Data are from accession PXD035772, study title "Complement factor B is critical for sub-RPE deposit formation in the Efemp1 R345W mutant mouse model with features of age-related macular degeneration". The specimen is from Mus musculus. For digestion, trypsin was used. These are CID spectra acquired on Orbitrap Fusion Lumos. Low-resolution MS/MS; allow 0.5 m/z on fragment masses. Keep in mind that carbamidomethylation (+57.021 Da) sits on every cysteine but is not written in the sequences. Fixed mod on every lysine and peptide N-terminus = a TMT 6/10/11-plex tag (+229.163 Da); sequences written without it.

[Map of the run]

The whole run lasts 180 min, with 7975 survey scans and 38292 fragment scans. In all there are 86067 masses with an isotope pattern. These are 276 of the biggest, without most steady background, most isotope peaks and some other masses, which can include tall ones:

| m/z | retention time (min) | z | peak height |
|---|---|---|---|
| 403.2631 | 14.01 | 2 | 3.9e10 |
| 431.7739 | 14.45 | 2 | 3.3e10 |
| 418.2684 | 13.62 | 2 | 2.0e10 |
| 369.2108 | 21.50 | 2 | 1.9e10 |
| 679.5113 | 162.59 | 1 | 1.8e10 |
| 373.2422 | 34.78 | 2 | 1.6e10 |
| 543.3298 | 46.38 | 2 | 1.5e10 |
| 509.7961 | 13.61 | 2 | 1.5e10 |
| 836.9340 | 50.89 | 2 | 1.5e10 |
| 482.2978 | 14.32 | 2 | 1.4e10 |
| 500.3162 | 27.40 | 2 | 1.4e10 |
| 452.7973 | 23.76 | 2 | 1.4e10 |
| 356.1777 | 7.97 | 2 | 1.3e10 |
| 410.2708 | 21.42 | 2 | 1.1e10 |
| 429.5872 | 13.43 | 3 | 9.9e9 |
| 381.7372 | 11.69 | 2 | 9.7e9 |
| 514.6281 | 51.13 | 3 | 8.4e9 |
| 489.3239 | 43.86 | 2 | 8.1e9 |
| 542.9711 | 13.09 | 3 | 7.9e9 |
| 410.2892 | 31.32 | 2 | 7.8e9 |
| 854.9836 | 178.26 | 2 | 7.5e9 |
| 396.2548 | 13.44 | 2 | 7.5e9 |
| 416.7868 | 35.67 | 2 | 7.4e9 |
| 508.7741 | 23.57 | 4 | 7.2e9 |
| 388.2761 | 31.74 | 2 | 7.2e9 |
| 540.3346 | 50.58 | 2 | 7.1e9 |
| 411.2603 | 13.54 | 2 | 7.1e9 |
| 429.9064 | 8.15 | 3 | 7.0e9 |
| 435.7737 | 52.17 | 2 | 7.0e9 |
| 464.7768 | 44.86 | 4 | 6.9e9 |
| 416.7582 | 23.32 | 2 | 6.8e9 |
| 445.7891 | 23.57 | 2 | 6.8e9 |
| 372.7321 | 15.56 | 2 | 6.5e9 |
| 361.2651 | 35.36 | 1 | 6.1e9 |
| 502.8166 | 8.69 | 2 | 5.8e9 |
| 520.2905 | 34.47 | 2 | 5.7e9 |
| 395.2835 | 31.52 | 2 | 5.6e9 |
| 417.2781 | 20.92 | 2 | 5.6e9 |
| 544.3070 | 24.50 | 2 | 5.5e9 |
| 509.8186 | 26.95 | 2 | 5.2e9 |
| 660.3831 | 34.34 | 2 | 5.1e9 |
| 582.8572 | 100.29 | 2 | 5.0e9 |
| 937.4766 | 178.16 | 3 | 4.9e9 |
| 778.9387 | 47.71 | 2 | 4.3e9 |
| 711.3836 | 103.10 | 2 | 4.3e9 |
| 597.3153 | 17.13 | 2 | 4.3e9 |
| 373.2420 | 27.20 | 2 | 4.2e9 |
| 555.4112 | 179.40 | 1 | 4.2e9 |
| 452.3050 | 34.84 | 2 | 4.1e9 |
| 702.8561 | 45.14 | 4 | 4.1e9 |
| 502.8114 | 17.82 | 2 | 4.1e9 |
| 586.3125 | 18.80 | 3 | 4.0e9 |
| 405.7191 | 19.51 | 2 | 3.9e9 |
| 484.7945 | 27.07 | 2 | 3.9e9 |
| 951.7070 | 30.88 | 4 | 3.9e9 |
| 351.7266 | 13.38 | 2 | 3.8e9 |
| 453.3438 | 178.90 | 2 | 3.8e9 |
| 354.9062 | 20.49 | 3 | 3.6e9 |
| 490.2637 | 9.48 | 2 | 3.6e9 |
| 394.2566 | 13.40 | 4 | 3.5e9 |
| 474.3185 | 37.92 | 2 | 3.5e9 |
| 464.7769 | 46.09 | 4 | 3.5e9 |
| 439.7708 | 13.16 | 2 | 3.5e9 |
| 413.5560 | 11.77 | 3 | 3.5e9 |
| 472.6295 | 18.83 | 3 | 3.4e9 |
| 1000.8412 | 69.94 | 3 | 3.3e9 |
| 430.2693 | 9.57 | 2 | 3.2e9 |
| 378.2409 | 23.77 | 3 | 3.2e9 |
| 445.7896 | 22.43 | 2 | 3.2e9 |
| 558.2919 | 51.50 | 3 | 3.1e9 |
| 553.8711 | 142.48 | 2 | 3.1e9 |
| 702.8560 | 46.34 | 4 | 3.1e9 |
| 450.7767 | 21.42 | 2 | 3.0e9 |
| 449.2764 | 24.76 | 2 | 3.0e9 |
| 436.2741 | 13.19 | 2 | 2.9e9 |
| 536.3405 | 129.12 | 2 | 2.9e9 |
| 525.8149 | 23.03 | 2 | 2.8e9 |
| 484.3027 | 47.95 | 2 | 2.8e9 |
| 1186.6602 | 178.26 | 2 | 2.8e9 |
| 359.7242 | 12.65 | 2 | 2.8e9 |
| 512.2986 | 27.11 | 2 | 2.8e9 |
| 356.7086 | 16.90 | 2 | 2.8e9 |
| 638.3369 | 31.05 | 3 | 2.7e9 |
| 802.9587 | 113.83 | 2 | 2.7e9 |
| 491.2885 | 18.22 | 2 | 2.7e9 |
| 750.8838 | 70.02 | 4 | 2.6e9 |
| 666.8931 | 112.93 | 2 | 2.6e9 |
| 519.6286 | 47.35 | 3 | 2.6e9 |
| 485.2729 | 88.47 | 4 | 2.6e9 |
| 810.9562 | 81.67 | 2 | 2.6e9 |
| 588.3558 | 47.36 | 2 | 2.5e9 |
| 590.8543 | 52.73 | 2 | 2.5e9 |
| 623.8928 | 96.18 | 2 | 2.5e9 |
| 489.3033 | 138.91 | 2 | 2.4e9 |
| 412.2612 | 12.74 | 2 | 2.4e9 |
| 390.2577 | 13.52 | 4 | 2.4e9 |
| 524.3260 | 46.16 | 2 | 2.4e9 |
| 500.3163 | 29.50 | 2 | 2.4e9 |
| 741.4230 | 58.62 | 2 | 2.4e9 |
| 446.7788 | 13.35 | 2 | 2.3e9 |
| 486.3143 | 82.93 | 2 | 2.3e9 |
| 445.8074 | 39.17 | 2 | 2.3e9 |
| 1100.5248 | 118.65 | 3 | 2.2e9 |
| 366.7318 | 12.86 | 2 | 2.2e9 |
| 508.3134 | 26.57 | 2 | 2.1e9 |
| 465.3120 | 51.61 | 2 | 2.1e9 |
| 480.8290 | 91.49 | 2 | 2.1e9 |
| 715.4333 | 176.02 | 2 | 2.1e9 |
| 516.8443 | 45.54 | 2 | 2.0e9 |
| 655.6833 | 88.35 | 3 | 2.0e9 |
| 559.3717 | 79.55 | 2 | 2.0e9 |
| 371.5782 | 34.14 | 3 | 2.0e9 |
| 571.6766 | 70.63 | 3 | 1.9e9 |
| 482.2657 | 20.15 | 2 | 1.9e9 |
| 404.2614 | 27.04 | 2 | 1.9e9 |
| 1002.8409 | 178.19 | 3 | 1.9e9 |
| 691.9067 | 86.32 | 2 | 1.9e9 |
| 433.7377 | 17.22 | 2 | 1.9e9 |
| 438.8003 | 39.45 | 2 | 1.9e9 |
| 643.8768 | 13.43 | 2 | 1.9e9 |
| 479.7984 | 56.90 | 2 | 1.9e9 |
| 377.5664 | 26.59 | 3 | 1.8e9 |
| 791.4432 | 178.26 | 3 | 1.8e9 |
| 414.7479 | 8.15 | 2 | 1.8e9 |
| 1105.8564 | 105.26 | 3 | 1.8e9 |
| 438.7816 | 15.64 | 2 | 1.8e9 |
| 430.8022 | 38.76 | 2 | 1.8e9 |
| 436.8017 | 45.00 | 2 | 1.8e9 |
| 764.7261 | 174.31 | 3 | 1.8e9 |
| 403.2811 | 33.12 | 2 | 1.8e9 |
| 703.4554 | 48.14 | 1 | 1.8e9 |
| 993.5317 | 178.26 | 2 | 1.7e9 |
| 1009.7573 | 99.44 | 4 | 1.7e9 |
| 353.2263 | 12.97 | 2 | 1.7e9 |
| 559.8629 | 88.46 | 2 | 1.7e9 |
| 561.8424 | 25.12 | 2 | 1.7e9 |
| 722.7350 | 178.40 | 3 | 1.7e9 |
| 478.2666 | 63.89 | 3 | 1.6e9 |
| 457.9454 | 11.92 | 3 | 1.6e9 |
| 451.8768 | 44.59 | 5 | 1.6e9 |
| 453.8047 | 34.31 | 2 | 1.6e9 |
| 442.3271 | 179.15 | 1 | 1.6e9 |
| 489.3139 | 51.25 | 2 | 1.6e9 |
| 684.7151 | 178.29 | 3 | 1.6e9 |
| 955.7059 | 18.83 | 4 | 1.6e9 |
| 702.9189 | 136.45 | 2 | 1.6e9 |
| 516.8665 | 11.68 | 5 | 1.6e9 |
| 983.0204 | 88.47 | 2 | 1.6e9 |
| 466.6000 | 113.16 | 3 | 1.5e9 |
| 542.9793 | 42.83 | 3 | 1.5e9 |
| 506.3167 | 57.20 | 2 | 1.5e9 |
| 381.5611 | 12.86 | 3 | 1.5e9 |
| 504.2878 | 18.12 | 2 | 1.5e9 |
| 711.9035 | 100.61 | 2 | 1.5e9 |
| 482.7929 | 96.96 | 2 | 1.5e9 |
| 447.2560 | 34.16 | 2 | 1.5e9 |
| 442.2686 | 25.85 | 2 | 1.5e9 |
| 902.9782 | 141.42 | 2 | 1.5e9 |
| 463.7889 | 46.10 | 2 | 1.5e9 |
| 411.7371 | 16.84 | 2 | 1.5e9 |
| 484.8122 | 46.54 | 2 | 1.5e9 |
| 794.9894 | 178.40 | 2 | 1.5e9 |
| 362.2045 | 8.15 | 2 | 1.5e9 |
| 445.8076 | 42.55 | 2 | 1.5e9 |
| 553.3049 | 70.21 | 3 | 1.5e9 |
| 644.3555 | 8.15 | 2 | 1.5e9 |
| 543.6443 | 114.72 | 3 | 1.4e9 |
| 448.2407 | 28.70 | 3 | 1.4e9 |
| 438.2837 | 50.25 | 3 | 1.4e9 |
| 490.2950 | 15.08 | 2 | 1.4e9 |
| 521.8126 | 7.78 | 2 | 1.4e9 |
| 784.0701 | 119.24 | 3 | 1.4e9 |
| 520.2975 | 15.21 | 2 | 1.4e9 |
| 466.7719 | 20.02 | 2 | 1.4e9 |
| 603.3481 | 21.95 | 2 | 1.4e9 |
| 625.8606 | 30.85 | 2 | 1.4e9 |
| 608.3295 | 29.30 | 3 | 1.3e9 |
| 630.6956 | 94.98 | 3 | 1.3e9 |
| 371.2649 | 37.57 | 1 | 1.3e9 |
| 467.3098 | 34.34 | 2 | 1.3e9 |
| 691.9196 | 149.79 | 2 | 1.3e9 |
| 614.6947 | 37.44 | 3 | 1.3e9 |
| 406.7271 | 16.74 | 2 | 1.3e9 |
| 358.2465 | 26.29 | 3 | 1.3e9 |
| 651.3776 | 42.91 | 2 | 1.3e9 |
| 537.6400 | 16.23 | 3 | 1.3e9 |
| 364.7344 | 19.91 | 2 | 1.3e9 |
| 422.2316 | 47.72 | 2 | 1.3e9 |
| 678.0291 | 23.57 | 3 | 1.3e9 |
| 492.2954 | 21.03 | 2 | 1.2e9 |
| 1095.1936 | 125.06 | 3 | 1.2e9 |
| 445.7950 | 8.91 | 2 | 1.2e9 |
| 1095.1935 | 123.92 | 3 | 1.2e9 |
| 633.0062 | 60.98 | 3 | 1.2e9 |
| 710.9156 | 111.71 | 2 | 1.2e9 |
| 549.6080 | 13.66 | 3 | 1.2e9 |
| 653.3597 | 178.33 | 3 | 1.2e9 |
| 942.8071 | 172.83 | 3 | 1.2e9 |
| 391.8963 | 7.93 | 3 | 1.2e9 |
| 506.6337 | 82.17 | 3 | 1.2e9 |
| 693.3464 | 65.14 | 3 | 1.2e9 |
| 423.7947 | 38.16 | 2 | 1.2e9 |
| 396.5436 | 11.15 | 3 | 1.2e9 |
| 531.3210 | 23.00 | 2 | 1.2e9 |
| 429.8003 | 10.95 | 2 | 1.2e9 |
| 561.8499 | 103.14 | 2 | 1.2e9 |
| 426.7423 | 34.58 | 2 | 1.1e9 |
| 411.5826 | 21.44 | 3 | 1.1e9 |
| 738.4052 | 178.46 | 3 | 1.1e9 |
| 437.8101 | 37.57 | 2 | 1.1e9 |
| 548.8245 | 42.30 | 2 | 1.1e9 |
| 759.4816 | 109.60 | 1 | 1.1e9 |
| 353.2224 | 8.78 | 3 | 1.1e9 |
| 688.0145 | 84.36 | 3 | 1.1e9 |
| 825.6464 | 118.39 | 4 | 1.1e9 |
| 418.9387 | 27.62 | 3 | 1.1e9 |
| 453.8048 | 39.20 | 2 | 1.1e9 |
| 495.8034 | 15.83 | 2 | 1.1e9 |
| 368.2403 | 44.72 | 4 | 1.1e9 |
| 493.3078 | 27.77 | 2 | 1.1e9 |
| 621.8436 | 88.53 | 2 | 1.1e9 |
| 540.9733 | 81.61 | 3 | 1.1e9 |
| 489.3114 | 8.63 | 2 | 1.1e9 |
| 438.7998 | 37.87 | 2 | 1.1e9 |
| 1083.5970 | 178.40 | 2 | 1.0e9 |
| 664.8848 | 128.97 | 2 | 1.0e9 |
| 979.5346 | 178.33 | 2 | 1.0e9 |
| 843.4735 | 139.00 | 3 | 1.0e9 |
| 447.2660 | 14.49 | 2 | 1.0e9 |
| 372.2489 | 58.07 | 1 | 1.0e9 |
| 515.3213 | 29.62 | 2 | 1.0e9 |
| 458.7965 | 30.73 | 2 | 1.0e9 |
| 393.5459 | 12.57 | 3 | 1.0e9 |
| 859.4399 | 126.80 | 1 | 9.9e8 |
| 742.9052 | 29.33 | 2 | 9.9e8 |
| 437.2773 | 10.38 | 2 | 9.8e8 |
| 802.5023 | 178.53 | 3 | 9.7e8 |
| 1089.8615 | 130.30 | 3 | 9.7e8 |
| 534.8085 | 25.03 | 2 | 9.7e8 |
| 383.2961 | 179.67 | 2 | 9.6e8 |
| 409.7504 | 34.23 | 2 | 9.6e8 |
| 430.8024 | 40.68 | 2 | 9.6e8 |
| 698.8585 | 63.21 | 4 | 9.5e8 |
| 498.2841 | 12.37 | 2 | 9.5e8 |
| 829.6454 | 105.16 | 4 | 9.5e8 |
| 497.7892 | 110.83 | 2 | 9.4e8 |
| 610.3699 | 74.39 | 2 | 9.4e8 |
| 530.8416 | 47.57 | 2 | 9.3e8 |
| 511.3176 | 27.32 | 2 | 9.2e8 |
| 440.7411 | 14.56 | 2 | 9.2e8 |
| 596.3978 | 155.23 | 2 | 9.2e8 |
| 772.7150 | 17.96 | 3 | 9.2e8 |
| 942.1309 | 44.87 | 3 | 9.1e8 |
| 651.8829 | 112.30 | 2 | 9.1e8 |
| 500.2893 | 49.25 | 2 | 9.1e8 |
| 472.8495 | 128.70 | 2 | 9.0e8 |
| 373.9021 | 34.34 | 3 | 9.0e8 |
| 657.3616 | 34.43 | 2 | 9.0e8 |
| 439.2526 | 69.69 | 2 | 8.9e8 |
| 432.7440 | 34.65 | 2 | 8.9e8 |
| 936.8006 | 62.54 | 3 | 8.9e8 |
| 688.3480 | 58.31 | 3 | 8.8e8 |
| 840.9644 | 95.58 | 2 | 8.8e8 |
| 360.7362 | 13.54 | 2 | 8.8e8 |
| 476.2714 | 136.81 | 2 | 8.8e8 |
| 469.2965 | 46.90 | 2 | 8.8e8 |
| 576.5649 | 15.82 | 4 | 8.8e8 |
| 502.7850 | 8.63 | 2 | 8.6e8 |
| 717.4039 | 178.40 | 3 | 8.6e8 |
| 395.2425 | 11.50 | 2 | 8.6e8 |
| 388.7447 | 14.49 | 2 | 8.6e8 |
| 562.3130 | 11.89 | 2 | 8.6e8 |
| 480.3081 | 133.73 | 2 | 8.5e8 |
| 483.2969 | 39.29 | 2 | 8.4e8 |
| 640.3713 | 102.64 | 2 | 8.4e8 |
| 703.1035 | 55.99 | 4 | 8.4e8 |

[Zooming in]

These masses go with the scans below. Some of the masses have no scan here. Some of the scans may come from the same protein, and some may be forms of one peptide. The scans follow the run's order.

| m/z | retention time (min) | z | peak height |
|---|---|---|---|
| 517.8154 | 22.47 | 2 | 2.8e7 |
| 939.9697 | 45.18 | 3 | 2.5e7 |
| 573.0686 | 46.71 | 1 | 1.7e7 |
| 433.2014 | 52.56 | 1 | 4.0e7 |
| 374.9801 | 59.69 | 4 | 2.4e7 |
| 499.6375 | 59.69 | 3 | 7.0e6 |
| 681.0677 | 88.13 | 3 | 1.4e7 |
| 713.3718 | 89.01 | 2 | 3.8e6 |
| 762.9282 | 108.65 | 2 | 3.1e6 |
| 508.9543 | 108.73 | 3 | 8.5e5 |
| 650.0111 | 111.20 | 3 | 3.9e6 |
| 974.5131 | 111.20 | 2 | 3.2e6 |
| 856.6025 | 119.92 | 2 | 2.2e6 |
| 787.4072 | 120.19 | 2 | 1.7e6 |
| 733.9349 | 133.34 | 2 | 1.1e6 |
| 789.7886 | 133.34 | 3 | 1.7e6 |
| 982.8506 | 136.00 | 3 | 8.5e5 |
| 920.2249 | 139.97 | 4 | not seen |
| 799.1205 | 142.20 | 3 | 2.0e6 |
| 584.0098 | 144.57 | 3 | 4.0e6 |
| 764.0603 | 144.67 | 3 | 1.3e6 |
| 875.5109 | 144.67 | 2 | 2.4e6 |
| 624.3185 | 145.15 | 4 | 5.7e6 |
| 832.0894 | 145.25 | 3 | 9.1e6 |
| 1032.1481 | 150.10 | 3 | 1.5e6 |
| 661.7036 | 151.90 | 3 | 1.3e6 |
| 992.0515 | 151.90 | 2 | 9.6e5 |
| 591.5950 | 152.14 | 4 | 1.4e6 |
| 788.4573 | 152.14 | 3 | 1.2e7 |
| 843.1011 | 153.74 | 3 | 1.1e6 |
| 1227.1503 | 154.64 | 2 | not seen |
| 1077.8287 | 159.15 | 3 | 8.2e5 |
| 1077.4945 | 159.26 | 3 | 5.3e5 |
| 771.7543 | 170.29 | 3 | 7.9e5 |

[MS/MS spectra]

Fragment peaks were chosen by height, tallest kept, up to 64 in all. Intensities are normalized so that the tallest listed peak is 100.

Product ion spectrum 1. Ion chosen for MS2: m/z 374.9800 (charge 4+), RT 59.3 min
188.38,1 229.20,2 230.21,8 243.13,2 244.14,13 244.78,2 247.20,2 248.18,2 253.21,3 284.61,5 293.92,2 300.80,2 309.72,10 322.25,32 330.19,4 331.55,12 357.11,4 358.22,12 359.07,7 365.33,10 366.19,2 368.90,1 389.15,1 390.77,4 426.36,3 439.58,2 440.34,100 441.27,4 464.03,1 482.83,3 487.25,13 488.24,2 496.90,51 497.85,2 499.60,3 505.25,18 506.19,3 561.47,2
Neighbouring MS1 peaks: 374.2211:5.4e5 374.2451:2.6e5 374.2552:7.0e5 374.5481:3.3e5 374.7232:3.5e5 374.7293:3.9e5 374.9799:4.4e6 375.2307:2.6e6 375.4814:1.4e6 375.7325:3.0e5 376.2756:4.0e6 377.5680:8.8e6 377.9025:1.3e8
Match: IHHYVIEK (confidence 85%)
Protein: Titin (Ttn, A2ASS6)
Explained peaks: 505.25 is y2; 253.21 is y2 2+; 390.77 is b4 2+; 440.34 is b5 2+; 496.90 is b6 2+; 331.55 is b6 3+; 358.22 is y1-H2O; 487.25 is y2-H2O; 488.24 is y2-H2O isotope; 506.19 is y2 isotope

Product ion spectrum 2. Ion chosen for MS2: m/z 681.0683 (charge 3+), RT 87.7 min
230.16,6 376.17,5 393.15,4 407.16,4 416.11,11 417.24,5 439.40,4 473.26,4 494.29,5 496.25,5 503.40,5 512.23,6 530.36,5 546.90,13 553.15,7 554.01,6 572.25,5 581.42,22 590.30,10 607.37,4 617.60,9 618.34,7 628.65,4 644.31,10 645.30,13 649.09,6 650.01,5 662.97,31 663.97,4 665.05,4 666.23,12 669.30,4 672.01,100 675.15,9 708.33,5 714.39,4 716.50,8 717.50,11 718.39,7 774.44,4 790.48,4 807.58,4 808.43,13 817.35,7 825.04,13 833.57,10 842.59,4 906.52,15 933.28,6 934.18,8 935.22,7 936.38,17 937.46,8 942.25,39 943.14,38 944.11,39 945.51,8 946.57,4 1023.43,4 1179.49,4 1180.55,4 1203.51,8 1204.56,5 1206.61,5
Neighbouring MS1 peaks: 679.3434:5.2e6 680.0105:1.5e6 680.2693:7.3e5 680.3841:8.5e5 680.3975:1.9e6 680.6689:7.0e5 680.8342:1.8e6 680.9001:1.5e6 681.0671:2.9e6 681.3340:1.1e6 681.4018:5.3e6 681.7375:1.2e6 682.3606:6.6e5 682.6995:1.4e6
Match: YTLTVENNSGKK (confidence 90%)
Protein: Titin (Ttn, A2ASS6)
Explained peaks: 376.17 is y1; 790.48 is y3; 774.44 is y10 2+; 393.15 is b1; 494.29 is b2; 607.37 is b3; 708.33 is b4; 807.58 is b5; 936.38 is b6; 833.57 is b11 2+; 716.50 is y2-NH3; 590.30 is b3-NH3; 617.60 is b9-H2O 2+ or y7 2+; 675.15 is precursor-H2O 3+; 937.46 is b6 isotope

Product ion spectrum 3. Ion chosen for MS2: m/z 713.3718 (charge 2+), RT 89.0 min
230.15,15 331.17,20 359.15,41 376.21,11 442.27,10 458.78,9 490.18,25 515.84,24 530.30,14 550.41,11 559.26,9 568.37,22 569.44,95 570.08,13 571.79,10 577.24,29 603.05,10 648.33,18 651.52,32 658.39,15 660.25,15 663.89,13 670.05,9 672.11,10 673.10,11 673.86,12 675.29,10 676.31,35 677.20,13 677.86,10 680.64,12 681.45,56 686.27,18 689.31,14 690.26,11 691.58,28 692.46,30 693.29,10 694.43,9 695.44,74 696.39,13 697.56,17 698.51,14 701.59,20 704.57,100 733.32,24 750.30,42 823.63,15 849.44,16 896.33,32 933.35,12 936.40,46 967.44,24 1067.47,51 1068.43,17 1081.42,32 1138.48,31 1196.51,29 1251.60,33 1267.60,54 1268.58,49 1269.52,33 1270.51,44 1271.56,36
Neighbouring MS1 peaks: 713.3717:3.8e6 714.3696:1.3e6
Match: EMSVGYANGIR (confidence 99%)
Protein: Pyruvate dehydrogenase phosphatase regulatory subunit, mitochondrial (Pdpr, Q7TSQ8)
Explained peaks: 530.30 is y5; 693.29 is y6; 750.30 is y7; 849.44 is y8; 936.40 is y9; 1067.47 is y10; 359.15 is b1; 490.18 is b2; 577.24 is b3; 676.31 is b4; 733.32 is b5; 896.33 is b6; 967.44 is b7; 1081.42 is b8; 1138.48 is b9; 1251.60 is b10; 442.27 is y4-NH3; 559.26 is b3-H2O; 658.39 is b4-H2O; 331.17 is a1; 648.33 is a4; 704.57 is precursor-H2O 2+; 677.20 is b4 isotope; 1068.43 is y10 isotope

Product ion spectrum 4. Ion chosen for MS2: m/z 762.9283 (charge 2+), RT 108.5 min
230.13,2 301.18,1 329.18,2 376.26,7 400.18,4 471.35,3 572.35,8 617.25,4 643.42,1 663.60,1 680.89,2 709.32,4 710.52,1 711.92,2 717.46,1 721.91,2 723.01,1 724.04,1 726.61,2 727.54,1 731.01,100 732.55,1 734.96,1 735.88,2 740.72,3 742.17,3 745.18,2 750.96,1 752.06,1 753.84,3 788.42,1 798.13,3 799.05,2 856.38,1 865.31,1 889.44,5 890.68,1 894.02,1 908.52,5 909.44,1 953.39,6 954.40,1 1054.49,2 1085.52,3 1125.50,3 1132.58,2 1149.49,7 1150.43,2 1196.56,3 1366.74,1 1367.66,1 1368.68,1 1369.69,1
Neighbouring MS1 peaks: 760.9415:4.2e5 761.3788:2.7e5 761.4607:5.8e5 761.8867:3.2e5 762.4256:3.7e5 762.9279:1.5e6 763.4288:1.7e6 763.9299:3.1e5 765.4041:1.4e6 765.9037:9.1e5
Match: VAATPFM(ox)ADK (confidence 99%)
Protein: ABC-type organic anion transporter ABCA8B (Abca8b, Q8K440)
Explained peaks: 376.26 is y1; 709.32 is y4; 953.39 is y6; 1125.50 is y8; 1196.56 is y9; 329.18 is b1; 400.18 is b2; 471.35 is b3; 572.35 is b4; 1149.49 is b9; 753.84 is precursor-H2O 2+; 710.52 is y4 isotope; 954.40 is y6 isotope; 1150.43 is b9 isotope

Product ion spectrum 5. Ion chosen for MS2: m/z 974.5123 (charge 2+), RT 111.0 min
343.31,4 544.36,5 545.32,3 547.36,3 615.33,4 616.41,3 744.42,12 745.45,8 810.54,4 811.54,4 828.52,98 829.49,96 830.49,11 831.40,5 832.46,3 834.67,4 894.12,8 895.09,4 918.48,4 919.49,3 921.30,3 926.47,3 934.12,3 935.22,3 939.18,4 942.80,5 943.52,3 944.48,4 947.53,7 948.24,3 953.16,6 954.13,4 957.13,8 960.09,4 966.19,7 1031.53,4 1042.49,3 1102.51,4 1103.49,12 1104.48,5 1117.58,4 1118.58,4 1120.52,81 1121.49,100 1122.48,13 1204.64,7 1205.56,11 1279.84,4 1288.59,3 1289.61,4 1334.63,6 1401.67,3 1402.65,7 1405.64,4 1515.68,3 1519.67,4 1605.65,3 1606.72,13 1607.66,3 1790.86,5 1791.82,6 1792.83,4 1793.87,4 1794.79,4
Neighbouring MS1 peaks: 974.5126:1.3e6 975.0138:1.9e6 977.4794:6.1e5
Match: LSNAESSSDPAILSTAR (confidence 99%)
Protein: CST complex subunit STN1 (Stn1, Q8K2X3)
Explained peaks: 547.36 is y5; 828.52 is y8; 943.52 is y9; 1117.58 is y11; 1204.64 is y12; 343.31 is b1; 544.36 is b3; 615.33 is b4; 744.42 is b5; 918.48 is b7; 1120.52 is b9; 1288.59 is b11; 1401.67 is b12; 810.54 is y8-H2O; 926.47 is y9-NH3; 1102.51 is b9-H2O; 1103.49 is b9-NH3; 919.49 is b7 isotope; 1104.48 is b9-NH3 isotope

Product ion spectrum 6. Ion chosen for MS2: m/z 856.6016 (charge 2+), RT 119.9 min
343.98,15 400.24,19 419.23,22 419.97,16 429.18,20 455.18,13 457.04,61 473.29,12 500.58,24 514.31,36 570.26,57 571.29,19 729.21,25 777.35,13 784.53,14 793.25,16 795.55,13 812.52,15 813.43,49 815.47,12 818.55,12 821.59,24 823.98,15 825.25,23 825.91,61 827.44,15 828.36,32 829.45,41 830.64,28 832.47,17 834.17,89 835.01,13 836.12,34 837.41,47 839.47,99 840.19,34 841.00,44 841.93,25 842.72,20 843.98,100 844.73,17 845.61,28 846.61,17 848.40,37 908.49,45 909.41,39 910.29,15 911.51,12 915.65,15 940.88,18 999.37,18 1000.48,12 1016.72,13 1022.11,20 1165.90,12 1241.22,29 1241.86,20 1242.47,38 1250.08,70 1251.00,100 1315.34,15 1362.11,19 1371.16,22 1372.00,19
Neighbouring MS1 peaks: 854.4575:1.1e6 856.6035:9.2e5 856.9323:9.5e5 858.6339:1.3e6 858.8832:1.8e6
Match: no confident match

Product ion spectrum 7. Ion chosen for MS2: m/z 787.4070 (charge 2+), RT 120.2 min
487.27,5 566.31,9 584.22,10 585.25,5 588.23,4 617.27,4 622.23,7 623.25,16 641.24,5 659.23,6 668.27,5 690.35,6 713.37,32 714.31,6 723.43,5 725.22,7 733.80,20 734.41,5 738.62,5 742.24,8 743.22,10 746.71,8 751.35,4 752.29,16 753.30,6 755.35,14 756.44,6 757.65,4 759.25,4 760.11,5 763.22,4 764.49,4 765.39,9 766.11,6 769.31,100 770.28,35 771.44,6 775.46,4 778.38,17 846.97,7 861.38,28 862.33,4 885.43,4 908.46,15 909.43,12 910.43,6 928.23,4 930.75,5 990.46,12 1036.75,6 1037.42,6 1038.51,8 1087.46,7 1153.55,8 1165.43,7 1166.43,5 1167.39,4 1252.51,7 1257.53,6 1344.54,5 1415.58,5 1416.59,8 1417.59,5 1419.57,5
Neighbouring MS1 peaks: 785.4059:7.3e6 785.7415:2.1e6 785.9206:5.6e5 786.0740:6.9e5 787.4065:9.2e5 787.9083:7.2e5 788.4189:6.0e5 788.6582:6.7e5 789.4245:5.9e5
Match: SGLTTGDEYVFR (confidence 99%)
Protein: Titin (Ttn, A2ASS6)
Explained peaks: 584.22 is y4; 713.37 is y5; 885.43 is y7; 1087.46 is y9; 1257.53 is y11; 487.27 is b3; 861.38 is b7; 990.46 is b8; 1153.55 is b9; 1252.51 is b10; 566.31 is y4-H2O; 778.38 is precursor-H2O 2+; 585.25 is y4 isotope; 714.31 is y5 isotope; 862.33 is b7 isotope

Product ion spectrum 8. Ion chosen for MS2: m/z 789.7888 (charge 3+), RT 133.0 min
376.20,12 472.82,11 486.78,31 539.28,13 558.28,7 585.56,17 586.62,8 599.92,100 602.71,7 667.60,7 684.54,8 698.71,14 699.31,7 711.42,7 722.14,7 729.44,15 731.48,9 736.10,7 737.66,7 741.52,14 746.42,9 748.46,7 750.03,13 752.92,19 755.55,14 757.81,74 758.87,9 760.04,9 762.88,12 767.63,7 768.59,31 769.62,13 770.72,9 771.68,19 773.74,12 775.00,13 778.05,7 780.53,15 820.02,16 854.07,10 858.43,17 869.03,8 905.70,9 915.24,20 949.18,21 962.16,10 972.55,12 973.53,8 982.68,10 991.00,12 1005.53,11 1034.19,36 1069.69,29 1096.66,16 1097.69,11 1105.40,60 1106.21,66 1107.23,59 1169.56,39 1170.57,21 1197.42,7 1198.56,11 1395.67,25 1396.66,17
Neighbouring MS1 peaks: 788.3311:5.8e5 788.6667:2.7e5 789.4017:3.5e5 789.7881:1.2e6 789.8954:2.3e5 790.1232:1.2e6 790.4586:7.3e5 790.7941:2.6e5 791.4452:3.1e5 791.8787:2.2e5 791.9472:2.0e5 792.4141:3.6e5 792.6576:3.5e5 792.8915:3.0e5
Match: AGISGKPEPTIEW(kyn)YK (confidence 90%)
Protein: Titin (Ttn, A2ASS6)
Explained peaks: 376.20 is y1; 539.28 is y2; 729.44 is y3; 858.43 is y4; 1169.56 is y7; 585.56 is y7 2+; 1395.67 is y9; 905.70 is y11 2+; 949.18 is y12 2+; 1005.53 is y13 2+; 1034.19 is y14 2+; 558.28 is b4; 972.55 is b6; 486.78 is b6 2+; 1069.69 is b7; 1198.56 is b8; 599.92 is b8 2+; 699.31 is b10 2+; 755.55 is b11 2+; 820.02 is b12 2+; 915.24 is b13 2+; 711.42 is y3-H2O; 746.42 is b11-H2O 2+; 973.53 is b6 isotope; 1170.57 is y7 isotope; 1396.66 is y9 isotope

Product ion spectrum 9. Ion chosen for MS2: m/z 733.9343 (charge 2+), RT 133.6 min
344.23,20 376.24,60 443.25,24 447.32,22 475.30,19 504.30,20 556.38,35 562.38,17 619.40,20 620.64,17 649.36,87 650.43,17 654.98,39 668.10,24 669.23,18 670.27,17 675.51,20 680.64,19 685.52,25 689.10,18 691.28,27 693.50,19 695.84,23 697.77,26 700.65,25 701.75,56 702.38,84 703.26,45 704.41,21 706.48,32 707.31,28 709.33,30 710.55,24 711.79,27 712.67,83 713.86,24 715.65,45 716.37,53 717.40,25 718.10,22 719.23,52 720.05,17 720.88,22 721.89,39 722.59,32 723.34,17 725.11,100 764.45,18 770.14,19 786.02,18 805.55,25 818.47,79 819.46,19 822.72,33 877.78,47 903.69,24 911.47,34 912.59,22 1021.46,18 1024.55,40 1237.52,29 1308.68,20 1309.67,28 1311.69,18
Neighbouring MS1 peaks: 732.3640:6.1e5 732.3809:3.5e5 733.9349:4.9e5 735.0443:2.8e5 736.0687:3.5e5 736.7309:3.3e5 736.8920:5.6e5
Match: NVLFDSSVK (confidence 99%)
Protein: Folliculin-interacting protein 1 (Fnip1, Q68FD7)
Explained peaks: 376.24 is y1; 475.30 is y2; 562.38 is y3; 649.36 is y4; 764.45 is y5; 911.47 is y6; 1024.55 is y7; 344.23 is b1; 443.25 is b2; 556.38 is b3; 818.47 is b5; 725.11 is precursor-H2O 2+; 650.43 is y4 isotope; 819.46 is b5 isotope; 912.59 is y6 isotope

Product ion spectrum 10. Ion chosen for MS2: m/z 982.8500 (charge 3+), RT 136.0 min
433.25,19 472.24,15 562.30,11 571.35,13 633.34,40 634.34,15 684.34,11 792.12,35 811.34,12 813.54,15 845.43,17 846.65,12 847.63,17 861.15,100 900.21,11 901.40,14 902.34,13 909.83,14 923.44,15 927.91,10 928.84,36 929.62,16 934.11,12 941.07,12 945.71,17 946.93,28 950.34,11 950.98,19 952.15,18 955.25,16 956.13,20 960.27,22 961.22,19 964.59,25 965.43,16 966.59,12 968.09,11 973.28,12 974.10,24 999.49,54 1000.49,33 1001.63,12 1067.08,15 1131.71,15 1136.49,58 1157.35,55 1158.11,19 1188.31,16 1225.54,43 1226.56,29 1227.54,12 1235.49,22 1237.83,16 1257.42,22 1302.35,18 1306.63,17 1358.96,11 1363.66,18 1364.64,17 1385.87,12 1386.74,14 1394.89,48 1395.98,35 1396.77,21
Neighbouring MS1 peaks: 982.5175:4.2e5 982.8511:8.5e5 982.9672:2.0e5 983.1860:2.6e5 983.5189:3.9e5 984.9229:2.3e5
Match: LEVLECSSSEKPEPGPDAEGK via the M+1 peak (confidence 99%)
Protein: ATPase family, AAA domain containing 2B (Atad2b, E9Q166)
Explained peaks: 433.25 is y2; 562.30 is y3; 633.34 is y4; 845.43 is y6; 999.49 is y8; 1225.54 is y10; 792.12 is y11 2+; 900.21 is y13 2+; 1067.08 is y16 2+; 1131.71 is y17 2+; 1188.31 is y18 2+; 1237.83 is y19 2+; 1302.35 is y20 2+; 472.24 is b2; 571.35 is b3; 684.34 is b4; 813.54 is b5; 1363.66 is b10; 861.15 is b11 2+; 909.83 is b12 2+; 974.10 is b13 2+; 1157.35 is b17 2+; 1257.42 is b19 2+; 634.34 is y4 isotope; 1000.49 is y8 isotope; 1226.56 is y10 isotope; 1364.64 is b10 isotope

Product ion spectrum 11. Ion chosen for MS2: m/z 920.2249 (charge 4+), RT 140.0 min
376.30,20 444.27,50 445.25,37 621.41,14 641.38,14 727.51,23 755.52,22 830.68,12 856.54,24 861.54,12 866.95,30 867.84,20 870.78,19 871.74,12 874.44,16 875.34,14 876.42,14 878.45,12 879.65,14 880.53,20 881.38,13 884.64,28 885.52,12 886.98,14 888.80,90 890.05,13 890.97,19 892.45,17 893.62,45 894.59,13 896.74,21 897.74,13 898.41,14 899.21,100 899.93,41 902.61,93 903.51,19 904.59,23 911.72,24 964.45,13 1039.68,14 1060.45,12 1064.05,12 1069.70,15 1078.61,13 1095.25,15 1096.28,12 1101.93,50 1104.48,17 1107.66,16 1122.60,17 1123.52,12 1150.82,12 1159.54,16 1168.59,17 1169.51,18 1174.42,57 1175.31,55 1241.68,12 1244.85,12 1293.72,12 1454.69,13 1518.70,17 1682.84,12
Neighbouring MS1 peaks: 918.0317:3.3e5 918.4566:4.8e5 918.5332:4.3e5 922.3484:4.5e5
Match: none found

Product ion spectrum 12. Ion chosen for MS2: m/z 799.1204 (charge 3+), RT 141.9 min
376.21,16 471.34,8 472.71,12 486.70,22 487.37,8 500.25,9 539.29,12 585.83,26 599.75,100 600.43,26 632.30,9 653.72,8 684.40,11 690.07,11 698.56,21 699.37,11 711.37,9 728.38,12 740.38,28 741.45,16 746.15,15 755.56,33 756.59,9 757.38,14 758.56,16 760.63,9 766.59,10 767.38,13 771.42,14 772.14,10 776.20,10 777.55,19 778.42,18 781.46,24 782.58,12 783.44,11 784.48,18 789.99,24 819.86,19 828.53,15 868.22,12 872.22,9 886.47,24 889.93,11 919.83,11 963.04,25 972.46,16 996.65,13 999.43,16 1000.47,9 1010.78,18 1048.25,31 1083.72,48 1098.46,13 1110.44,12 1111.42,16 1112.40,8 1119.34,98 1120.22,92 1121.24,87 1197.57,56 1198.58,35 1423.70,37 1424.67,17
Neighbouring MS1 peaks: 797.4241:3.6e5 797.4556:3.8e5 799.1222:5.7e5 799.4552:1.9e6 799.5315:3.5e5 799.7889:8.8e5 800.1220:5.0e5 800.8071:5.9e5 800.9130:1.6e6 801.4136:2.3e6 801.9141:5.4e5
Relative to scan 8, the neutral mass is about 27.99 Da heavier. Shared peaks include that scan's b6, b6 2+, b11 2+, b12 2+, y1 and y2. Shifted by that mass, divided by the ion's charge: that scan's y3 to 757.38, y4 to 886.47, y7 to 1197.57, y9 to 1423.70, y12 2+ to 963.04.
Match: AGISGKPEPTIEW(diox)YK (confidence 90%)
Protein: Titin (Ttn, A2ASS6)
Explained peaks: 376.21 is y1; 539.29 is y2; 757.38 is y3; 886.47 is y4; 999.43 is y5; 500.25 is y5 2+; 1197.57 is y7; 1423.70 is y9; 963.04 is y12 2+; 1048.25 is y14 2+; 471.34 is b3; 972.46 is b6; 486.70 is b6 2+; 755.56 is b11 2+; 819.86 is b12 2+; 740.38 is y3-NH3; 690.07 is b10-H2O 2+; 599.75 is b8 2+ or y7 2+; 919.83 is y11 2+ or b13-H2O 2+; 1010.78 is b14 2+ or y13-H2O 2+; 741.45 is y3-NH3 isotope; 1000.47 is y5 isotope; 1198.58 is y7 isotope; 1424.67 is y9 isotope

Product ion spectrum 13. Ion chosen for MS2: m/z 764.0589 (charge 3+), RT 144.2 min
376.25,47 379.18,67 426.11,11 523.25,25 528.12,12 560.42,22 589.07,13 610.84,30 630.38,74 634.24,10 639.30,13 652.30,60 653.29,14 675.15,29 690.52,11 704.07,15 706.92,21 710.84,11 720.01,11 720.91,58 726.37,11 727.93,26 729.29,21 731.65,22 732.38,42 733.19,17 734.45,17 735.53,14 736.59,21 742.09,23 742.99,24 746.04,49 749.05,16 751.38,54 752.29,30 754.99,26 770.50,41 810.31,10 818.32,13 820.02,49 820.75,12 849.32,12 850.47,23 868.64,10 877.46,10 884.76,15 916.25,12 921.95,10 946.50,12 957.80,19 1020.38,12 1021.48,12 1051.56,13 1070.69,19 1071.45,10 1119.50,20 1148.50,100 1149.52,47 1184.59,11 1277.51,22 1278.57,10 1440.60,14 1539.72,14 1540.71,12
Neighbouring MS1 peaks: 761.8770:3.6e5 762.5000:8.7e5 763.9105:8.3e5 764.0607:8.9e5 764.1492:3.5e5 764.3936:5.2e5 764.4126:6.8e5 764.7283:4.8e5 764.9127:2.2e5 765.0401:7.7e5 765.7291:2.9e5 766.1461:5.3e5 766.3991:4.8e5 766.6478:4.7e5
Match: PVYDGGSDVTGYVVEM(ox)K (confidence 99%)
Protein: Titin (Ttn, A2ASS6)
Explained peaks: 376.25 is y1; 523.25 is y2; 652.30 is y3; 751.38 is y4; 850.47 is y5; 818.32 is b6; 1020.38 is b8; 1119.50 is b9; 560.42 is b9 2+; 610.84 is b10 2+; 1277.51 is b11; 639.30 is b11 2+; 1440.60 is b12; 720.91 is b12 2+; 1539.72 is b13; 770.50 is b13 2+; 820.02 is b14 2+; 957.80 is b16 2+; 727.93 is y11-H2O 2+; 630.38 is b11-H2O 2+; 877.46 is a7; 426.11 is b2 or y5 2+; 653.29 is y3 isotope; 752.29 is y4 isotope; 1278.57 is b11 isotope; 1540.71 is b13 isotope

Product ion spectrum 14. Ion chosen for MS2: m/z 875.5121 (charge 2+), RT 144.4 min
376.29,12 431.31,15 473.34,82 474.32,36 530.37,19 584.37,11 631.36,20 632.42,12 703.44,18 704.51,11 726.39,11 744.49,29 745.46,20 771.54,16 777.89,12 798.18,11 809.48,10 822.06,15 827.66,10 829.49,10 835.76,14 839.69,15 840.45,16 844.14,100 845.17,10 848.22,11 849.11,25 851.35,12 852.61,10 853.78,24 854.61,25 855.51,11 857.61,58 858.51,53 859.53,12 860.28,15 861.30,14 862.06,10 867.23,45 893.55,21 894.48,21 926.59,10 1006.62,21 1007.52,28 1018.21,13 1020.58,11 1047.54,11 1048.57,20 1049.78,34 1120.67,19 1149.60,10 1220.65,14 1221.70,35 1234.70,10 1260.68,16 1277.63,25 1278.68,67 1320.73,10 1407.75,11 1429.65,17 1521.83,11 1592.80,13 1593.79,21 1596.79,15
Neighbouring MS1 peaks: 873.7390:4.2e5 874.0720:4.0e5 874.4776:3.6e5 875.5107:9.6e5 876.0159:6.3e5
Match: NSVTLIW(kyn)TEPK (confidence 90%)
Protein: Titin (Ttn, A2ASS6)
Explained peaks: 376.29 is y1; 473.34 is y2; 703.44 is y4; 893.55 is y5; 1006.62 is y6; 1220.65 is y8; 431.31 is b2; 530.37 is b3; 631.36 is b4; 744.49 is b5; 857.61 is b6; 1047.54 is b7; 1277.63 is b9; 584.37 is y3-H2O; 726.39 is b5-H2O; 840.45 is b6-NH3; 1260.68 is b9-NH3; 1120.67 is a8; 474.32 is y2 isotope

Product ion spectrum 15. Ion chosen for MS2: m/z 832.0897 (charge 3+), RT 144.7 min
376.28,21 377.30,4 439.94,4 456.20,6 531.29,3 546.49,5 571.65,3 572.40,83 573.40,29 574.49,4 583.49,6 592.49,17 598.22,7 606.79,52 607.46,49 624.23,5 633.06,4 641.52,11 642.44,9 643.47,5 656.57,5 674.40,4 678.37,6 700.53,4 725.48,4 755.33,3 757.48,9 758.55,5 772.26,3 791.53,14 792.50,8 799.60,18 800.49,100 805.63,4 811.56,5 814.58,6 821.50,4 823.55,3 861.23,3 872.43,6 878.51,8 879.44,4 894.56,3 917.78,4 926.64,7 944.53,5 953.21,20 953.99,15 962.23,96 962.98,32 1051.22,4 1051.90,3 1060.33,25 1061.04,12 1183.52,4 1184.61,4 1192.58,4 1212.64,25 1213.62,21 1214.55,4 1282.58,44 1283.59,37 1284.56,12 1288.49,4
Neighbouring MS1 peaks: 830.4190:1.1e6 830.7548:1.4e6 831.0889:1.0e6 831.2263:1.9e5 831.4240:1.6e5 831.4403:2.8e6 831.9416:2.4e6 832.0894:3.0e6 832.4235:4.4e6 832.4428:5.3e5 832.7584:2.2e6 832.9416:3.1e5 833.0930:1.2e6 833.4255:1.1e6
Match: ETAM(ox)LSW(kyn)DVPENDGGAPVK (confidence 90%)
Protein: Titin (Ttn, A2ASS6)
Explained peaks: 376.28 is y1; 572.40 is y3; 700.53 is y5; 757.48 is y6; 872.43 is y7; 1212.64 is y10; 606.79 is y10 2+; 656.57 is y11 2+; 531.29 is b3; 678.37 is b4; 791.53 is b5; 878.51 is b6; 1183.52 is b8; 592.49 is b8 2+; 1282.58 is b9; 962.23 is b16 2+; 1060.33 is b18 2+; 953.21 is b16-H2O 2+; 377.30 is y1 isotope; 573.40 is y3 isotope; 758.55 is y6 isotope; 792.50 is b5 isotope; 879.44 is b6 isotope; 1213.62 is y10 isotope; 1283.59 is b9 isotope

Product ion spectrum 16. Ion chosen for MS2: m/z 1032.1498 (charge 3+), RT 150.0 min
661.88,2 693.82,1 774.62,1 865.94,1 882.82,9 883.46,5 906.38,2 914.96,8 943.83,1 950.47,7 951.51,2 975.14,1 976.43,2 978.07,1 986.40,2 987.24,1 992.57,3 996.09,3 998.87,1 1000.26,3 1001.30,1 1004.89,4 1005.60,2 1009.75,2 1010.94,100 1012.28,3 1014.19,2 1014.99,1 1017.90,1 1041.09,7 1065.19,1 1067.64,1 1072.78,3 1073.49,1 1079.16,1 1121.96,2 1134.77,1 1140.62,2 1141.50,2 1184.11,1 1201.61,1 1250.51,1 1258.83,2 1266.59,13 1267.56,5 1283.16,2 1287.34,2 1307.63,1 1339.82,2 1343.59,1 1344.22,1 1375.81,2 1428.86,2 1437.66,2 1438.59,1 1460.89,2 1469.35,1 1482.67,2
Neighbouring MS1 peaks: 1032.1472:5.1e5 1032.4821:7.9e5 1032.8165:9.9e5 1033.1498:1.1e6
Match: DSM(ox)TLCW(kyn)SRPETDGGSDISGYIIER (confidence 75%) / DSMTLCW(kyn)SRP(ox)ETDGGSDISGYIIER (confidence 5%)
These differ only in where the modification sits.
Protein: Titin (Ttn, A2ASS6), if the peptide is right
Explained peaks (top candidate): 950.47 is y8; 1266.59 is y12; 914.96 is b13 2+; 1072.78 is b17 2+; 1460.89 is b24 2+; 882.82 is y23-H2O 3+ or y23-NH3 3+; 951.51 is y8 isotope; 1267.56 is y12 isotope

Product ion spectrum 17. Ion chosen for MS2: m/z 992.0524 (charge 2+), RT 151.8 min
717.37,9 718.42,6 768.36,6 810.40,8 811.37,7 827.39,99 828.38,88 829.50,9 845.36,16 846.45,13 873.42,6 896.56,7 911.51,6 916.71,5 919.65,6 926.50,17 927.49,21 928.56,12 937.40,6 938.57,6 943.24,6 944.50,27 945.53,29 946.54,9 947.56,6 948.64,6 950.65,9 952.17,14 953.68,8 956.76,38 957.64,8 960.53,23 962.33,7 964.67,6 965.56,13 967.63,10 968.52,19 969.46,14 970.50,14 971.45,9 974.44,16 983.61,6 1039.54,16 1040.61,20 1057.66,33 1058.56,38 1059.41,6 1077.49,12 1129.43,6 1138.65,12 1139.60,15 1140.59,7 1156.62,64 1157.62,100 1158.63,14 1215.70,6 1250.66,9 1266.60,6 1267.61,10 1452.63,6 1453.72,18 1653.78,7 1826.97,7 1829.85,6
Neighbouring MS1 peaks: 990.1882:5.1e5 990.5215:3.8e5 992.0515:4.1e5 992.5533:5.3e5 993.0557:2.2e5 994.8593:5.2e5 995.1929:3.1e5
Match: TSLGEQVIVPPSELER (confidence 90%)
Protein: Protein arginine N-methyltransferase 7 (Prmt7, Q922X9)
Explained peaks: 827.39 is y7; 1039.54 is y9; 1138.65 is y10; 1266.60 is y11; 1452.63 is y13; 717.37 is b5; 845.36 is b6; 944.50 is b7; 1057.66 is b8; 1156.62 is b9; 810.40 is y7-NH3; 927.49 is b7-NH3; 1040.61 is b8-NH3; 1139.60 is b9-NH3; 926.50 is y8 or b7-H2O; 928.56 is b7-NH3 isotope; 1140.59 is b9-NH3 isotope

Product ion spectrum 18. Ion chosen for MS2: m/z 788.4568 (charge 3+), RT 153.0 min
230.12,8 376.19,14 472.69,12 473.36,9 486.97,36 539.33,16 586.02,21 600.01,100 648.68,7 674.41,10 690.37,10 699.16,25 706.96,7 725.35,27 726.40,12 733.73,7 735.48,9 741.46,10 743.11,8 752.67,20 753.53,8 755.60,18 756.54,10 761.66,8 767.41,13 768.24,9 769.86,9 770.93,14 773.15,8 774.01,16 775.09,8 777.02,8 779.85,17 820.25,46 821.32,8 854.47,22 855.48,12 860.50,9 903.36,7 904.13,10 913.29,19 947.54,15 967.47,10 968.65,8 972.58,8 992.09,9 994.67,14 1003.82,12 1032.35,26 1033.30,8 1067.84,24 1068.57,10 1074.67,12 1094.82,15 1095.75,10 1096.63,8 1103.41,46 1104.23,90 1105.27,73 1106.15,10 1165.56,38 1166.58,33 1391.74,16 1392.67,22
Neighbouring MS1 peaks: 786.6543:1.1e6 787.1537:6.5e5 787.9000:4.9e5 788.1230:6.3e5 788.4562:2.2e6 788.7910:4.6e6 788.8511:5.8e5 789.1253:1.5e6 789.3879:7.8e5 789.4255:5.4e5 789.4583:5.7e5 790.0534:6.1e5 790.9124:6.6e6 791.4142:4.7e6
Against scan 8, this peptide measures about 4.00 Da lighter. Recurring here: that scan's b6, b6 2+, b8 2+, b10 2+, b11 2+, b12 2+, y1 and y2. Moved by the same mass, divided by the ion's charge: scan 8's b13 2+ to 913.29, y3 to 725.35, y4 to 854.47, y7 to 1165.56, y9 to 1391.74.
Match: AGISGKPEPTIEWYK (confidence 99%)
Protein: Titin (Ttn, A2ASS6)
Explained peaks: 376.19 is y1; 539.33 is y2; 725.35 is y3; 854.47 is y4; 967.47 is y5; 1068.57 is y6; 1165.56 is y7; 1391.74 is y9; 903.36 is y11 2+; 1003.82 is y13 2+; 1032.35 is y14 2+; 972.58 is b6; 486.97 is b6 2+; 600.01 is b8 2+; 648.68 is b9 2+; 699.16 is b10 2+; 755.60 is b11 2+; 820.25 is b12 2+; 913.29 is b13 2+; 690.37 is b10-NH3 2+ or b10-H2O 2+; 994.67 is b14 2+ or y13-H2O 2+; 726.40 is y3 isotope; 855.48 is y4 isotope; 1166.58 is y7 isotope

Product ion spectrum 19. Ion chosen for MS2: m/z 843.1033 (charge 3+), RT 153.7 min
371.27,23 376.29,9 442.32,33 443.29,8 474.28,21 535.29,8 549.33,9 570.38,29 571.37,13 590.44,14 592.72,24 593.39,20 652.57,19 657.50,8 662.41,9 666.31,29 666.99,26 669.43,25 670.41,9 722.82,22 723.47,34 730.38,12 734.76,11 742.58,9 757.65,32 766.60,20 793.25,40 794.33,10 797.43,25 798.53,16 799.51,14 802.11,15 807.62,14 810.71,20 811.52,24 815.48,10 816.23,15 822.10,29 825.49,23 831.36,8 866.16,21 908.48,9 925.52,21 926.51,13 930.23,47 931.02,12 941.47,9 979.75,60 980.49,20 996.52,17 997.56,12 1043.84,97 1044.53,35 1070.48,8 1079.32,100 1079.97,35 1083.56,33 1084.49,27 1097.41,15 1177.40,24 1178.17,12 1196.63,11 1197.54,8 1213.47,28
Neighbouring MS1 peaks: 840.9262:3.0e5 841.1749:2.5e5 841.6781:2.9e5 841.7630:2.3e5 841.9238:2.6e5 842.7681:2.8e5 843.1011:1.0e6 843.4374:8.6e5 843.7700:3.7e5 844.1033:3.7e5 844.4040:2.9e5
Match: DM(ox)HQALQDFLSAQQVQAPVR (confidence 99%)
Protein: Protein-arginine deiminase type-4 (Padi4, Q9Z183)
Explained peaks: 371.27 is y3; 442.32 is y4; 570.38 is y5; 669.43 is y6; 797.43 is y7; 925.52 is y8; 996.52 is y9; 1083.56 is y10; 1196.63 is y11; 730.38 is y13 2+; 941.47 is b6; 535.29 is b7 2+; 666.31 is b9 2+; 766.60 is b11 2+; 802.11 is b12 2+; 866.16 is b13 2+; 930.23 is b14 2+; 979.75 is b15 2+; 1043.84 is b16 2+; 1079.32 is b17 2+; 1177.40 is b19 2+; 908.48 is y8-NH3; 474.28 is b2-H2O; 443.29 is y4 isotope; 571.37 is y5 isotope; 670.41 is y6 isotope; 798.53 is y7 isotope; 926.51 is y8 isotope; 997.56 is y9 isotope; 1084.49 is y10 isotope; 1197.54 is y11 isotope

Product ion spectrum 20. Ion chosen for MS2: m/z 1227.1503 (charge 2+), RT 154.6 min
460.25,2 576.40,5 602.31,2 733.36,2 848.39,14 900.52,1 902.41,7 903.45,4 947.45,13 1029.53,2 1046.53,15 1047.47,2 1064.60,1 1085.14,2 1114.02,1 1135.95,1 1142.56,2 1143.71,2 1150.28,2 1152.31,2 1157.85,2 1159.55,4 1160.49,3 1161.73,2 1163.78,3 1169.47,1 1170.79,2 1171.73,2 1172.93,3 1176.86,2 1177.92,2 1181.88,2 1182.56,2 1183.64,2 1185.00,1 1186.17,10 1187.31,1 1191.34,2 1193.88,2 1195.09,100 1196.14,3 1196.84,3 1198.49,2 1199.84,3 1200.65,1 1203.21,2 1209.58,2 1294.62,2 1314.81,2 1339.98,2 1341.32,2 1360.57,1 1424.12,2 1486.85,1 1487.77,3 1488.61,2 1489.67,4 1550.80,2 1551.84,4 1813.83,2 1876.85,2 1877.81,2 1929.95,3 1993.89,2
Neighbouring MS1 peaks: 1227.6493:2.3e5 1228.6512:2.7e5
Match: TEPTEDSGISLEM(ox)AAVTVK via the M+1 peak (confidence 70%)
Protein: General transcription factor II-I (Gtf2i, Q9ESZ8), if the peptide is right
Explained peaks: 576.40 is y3; 1550.80 is y13; 902.41 is b6; 1046.53 is b8; 1159.55 is b9; 947.45 is y7-NH3; 1877.81 is y16-H2O; 903.45 is b6 isotope; 1047.47 is b8 isotope; 1160.49 is b9 isotope

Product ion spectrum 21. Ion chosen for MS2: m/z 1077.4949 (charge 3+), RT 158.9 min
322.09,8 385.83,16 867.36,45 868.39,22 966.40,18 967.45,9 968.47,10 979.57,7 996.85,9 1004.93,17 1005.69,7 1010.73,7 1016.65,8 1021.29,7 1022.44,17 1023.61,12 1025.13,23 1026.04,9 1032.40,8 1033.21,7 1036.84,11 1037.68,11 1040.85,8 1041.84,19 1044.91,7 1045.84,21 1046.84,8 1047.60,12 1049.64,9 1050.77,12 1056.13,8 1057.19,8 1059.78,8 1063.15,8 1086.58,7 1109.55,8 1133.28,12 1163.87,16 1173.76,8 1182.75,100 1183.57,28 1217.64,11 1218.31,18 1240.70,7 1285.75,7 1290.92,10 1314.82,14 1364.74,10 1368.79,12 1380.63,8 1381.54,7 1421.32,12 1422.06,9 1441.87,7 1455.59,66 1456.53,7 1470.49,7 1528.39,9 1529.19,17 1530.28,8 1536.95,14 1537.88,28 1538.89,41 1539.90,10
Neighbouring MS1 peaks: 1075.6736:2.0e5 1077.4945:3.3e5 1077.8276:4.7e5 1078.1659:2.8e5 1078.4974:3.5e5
Match: CNFTDVSECQYTVTGLSPGDRYEFR (confidence 90%)
Protein: Titin (Ttn, A2ASS6)
Explained peaks: 322.09 is y2; 385.83 is y5 2+; 1025.13 is y17 2+; 1133.28 is y19 2+; 1182.75 is y20 2+; 1290.92 is y22 2+; 1421.32 is y24 2+; 867.36 is b5; 966.40 is b6; 1470.49 is b10; 996.85 is b15 2+; 1455.59 is b23 2+; 1022.44 is y8-NH3; 1109.55 is y9-NH3; 1380.63 is y12-NH3; 868.39 is b5 isotope; 967.45 is b6 isotope; 1023.61 is y8-NH3 isotope; 1381.54 is y12-NH3 isotope

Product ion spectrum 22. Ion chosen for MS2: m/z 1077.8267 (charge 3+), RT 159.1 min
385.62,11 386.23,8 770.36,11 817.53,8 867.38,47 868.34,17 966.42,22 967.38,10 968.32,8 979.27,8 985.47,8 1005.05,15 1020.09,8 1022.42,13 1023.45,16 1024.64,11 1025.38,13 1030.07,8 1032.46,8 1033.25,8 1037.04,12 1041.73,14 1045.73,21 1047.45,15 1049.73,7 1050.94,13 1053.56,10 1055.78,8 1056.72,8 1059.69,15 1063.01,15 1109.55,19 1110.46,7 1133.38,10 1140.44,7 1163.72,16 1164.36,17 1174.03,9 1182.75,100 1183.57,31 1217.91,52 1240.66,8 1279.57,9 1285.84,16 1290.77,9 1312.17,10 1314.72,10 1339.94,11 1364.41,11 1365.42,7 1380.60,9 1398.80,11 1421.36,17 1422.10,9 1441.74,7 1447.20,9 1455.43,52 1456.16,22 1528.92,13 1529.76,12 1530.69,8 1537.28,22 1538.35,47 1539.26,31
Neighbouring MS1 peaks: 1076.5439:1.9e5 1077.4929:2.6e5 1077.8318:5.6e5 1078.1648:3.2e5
Relative to scan 21, the neutral mass is about 1.00 Da heavier. Shared peaks include scan 21's b5, b6, b23 2+, y5 2+ and y19 2+.
Match: CNFTDVSECQ(deam)YTVTGLSPGDRYEFR (confidence 50%) / CN(deam)FTDVSECQYTVTGLSPGDRYEFR (confidence 15%) / CNFTDVSECQYTVTGLSPGDRYEFR via the M+1 peak (confidence 5%)
Protein: Titin (Ttn, A2ASS6), if the peptide is right
Explained peaks (top candidate): 770.36 is y5; 385.62 is y5 2+; 1133.38 is y19 2+; 1240.66 is y21 2+; 1422.10 is y24 2+; 867.38 is b5; 966.42 is b6; 1455.43 is b23 2+; 1022.42 is y8-NH3; 1109.55 is y9-NH3; 1279.57 is y11-NH3; 1053.56 is b7 or b16 2+; 1174.03 is b19 2+ or y20-H2O 2+; 1182.75 is b8 or y20 2+; 967.38 is b6 isotope; 1110.46 is y9-NH3 isotope

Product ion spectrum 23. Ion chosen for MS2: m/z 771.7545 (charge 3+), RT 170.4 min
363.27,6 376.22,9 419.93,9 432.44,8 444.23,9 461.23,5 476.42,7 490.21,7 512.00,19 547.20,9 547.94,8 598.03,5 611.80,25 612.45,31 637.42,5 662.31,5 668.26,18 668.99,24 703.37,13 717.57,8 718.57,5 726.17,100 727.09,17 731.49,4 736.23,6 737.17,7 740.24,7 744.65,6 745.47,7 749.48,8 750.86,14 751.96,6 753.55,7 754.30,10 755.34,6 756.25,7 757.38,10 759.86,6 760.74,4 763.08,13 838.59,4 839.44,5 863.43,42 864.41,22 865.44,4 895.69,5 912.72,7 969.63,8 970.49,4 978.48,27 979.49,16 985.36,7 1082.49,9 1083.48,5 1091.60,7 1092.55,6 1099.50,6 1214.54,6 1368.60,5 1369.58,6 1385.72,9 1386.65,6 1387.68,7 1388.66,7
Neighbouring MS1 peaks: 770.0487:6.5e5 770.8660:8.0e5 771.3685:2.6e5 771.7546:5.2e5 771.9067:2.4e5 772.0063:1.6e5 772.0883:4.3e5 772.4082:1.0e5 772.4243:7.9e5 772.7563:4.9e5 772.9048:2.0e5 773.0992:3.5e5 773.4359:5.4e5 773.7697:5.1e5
Match: DTAHAIIAAELDPEFNK (confidence 99%)
Protein: ATPase family, AAA domain containing 2B (Atad2b, E9Q166)
Explained peaks: 376.22 is y1; 490.21 is y2; 863.43 is y5; 432.44 is y5 2+; 978.48 is y6; 1091.60 is y7; 363.27 is b5 2+; 838.59 is b6; 419.93 is b6 2+; 476.42 is b7 2+; 512.00 is b8 2+; 547.20 is b9 2+; 611.80 is b10 2+; 668.26 is b11 2+; 726.17 is b12 2+; 912.72 is b15 2+; 969.63 is b16 2+; 749.48 is y4-NH3; 864.41 is y5 isotope; 979.49 is y6 isotope; 1092.55 is y7 isotope

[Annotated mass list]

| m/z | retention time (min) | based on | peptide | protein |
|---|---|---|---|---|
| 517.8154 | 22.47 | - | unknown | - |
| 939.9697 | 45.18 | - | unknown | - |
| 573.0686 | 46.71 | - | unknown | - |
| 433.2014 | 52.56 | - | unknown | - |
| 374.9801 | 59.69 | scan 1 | IHHYVIEK | Ttn |
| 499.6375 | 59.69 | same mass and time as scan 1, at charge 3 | IHHYVIEK | Ttn |
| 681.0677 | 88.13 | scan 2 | YTLTVENNSGKK | Ttn |
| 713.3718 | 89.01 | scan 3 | EMSVGYANGIR | Pdpr |
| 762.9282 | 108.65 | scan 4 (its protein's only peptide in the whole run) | VAATPFM(ox)ADK | Abca8b (rests on one peptide) |
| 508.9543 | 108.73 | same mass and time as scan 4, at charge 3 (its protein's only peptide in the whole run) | VAATPFM(ox)ADK | Abca8b (rests on one peptide) |
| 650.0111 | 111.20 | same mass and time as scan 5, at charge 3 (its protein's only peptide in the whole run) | LSNAESSSDPAILSTAR | Stn1 (rests on one peptide) |
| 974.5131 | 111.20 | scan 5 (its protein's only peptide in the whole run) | LSNAESSSDPAILSTAR | Stn1 (rests on one peptide) |
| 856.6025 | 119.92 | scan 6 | unknown | - |
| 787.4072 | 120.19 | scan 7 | SGLTTGDEYVFR | Ttn |
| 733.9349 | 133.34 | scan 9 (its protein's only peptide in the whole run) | NVLFDSSVK | Fnip1 (rests on one peptide) |
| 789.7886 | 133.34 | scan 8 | AGISGKPEPTIEW(kyn)YK | Ttn |
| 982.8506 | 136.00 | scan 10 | LEVLECSSSEKPEPGPDAEGK via the M+1 peak | Atad2b |
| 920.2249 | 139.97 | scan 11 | unknown | - |
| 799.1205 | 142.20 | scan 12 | AGISGKPEPTIEW(diox)YK | Ttn |
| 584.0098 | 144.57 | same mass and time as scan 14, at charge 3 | NSVTLIW(kyn)TEPK | Ttn |
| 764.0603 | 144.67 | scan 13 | PVYDGGSDVTGYVVEM(ox)K | Ttn |
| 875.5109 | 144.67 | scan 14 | NSVTLIW(kyn)TEPK | Ttn |
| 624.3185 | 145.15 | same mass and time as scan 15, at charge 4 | ETAM(ox)LSW(kyn)DVPENDGGAPVK | Ttn |
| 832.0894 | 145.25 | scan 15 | ETAM(ox)LSW(kyn)DVPENDGGAPVK | Ttn |
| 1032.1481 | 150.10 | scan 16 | DSM(ox)TLCW(kyn)SRPETDGGSDISGYIIER (uncertain) | Ttn, if the peptide is right |
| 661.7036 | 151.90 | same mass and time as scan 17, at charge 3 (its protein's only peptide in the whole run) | TSLGEQVIVPPSELER | Prmt7 (rests on one peptide) |
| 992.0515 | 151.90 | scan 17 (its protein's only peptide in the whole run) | TSLGEQVIVPPSELER | Prmt7 (rests on one peptide) |
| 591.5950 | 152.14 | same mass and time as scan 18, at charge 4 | AGISGKPEPTIEWYK | Ttn |
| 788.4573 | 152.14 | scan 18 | AGISGKPEPTIEWYK | Ttn |
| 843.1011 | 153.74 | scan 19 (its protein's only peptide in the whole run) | DM(ox)HQALQDFLSAQQVQAPVR | Padi4 (rests on one peptide) |
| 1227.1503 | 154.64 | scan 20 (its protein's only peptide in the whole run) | TEPTEDSGISLEM(ox)AAVTVK via the M+1 peak (uncertain) | Gtf2i, if the peptide is right (rests on one peptide) |
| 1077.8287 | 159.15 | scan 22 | CNFTDVSECQ(deam)YTVTGLSPGDRYEFR (uncertain) | Ttn, if the peptide is right |
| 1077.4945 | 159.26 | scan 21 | CNFTDVSECQYTVTGLSPGDRYEFR | Ttn |
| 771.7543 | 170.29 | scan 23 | DTAHAIIAAELDPEFNK | Atad2b |

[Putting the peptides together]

- Scans 1, 2, 7, 8, 12, 13, 14, 15, 18 and 21: 8 peptides of Titin (Ttn, A2ASS6). These scans cover residues 22077-22087, 27934-27945, 28081-28099, 28683-28697, 28979-28995, 29692-29716, 30215-30226 and 30269-30276 of its 35213 residues. Scans 16 and 22 may belong here too.
- Scans 10 and 23: 2 peptides of ATPase family, AAA domain containing 2B (Atad2b, E9Q166). These scans cover residues 1059-1075 and 1334-1354 of its 1460 residues.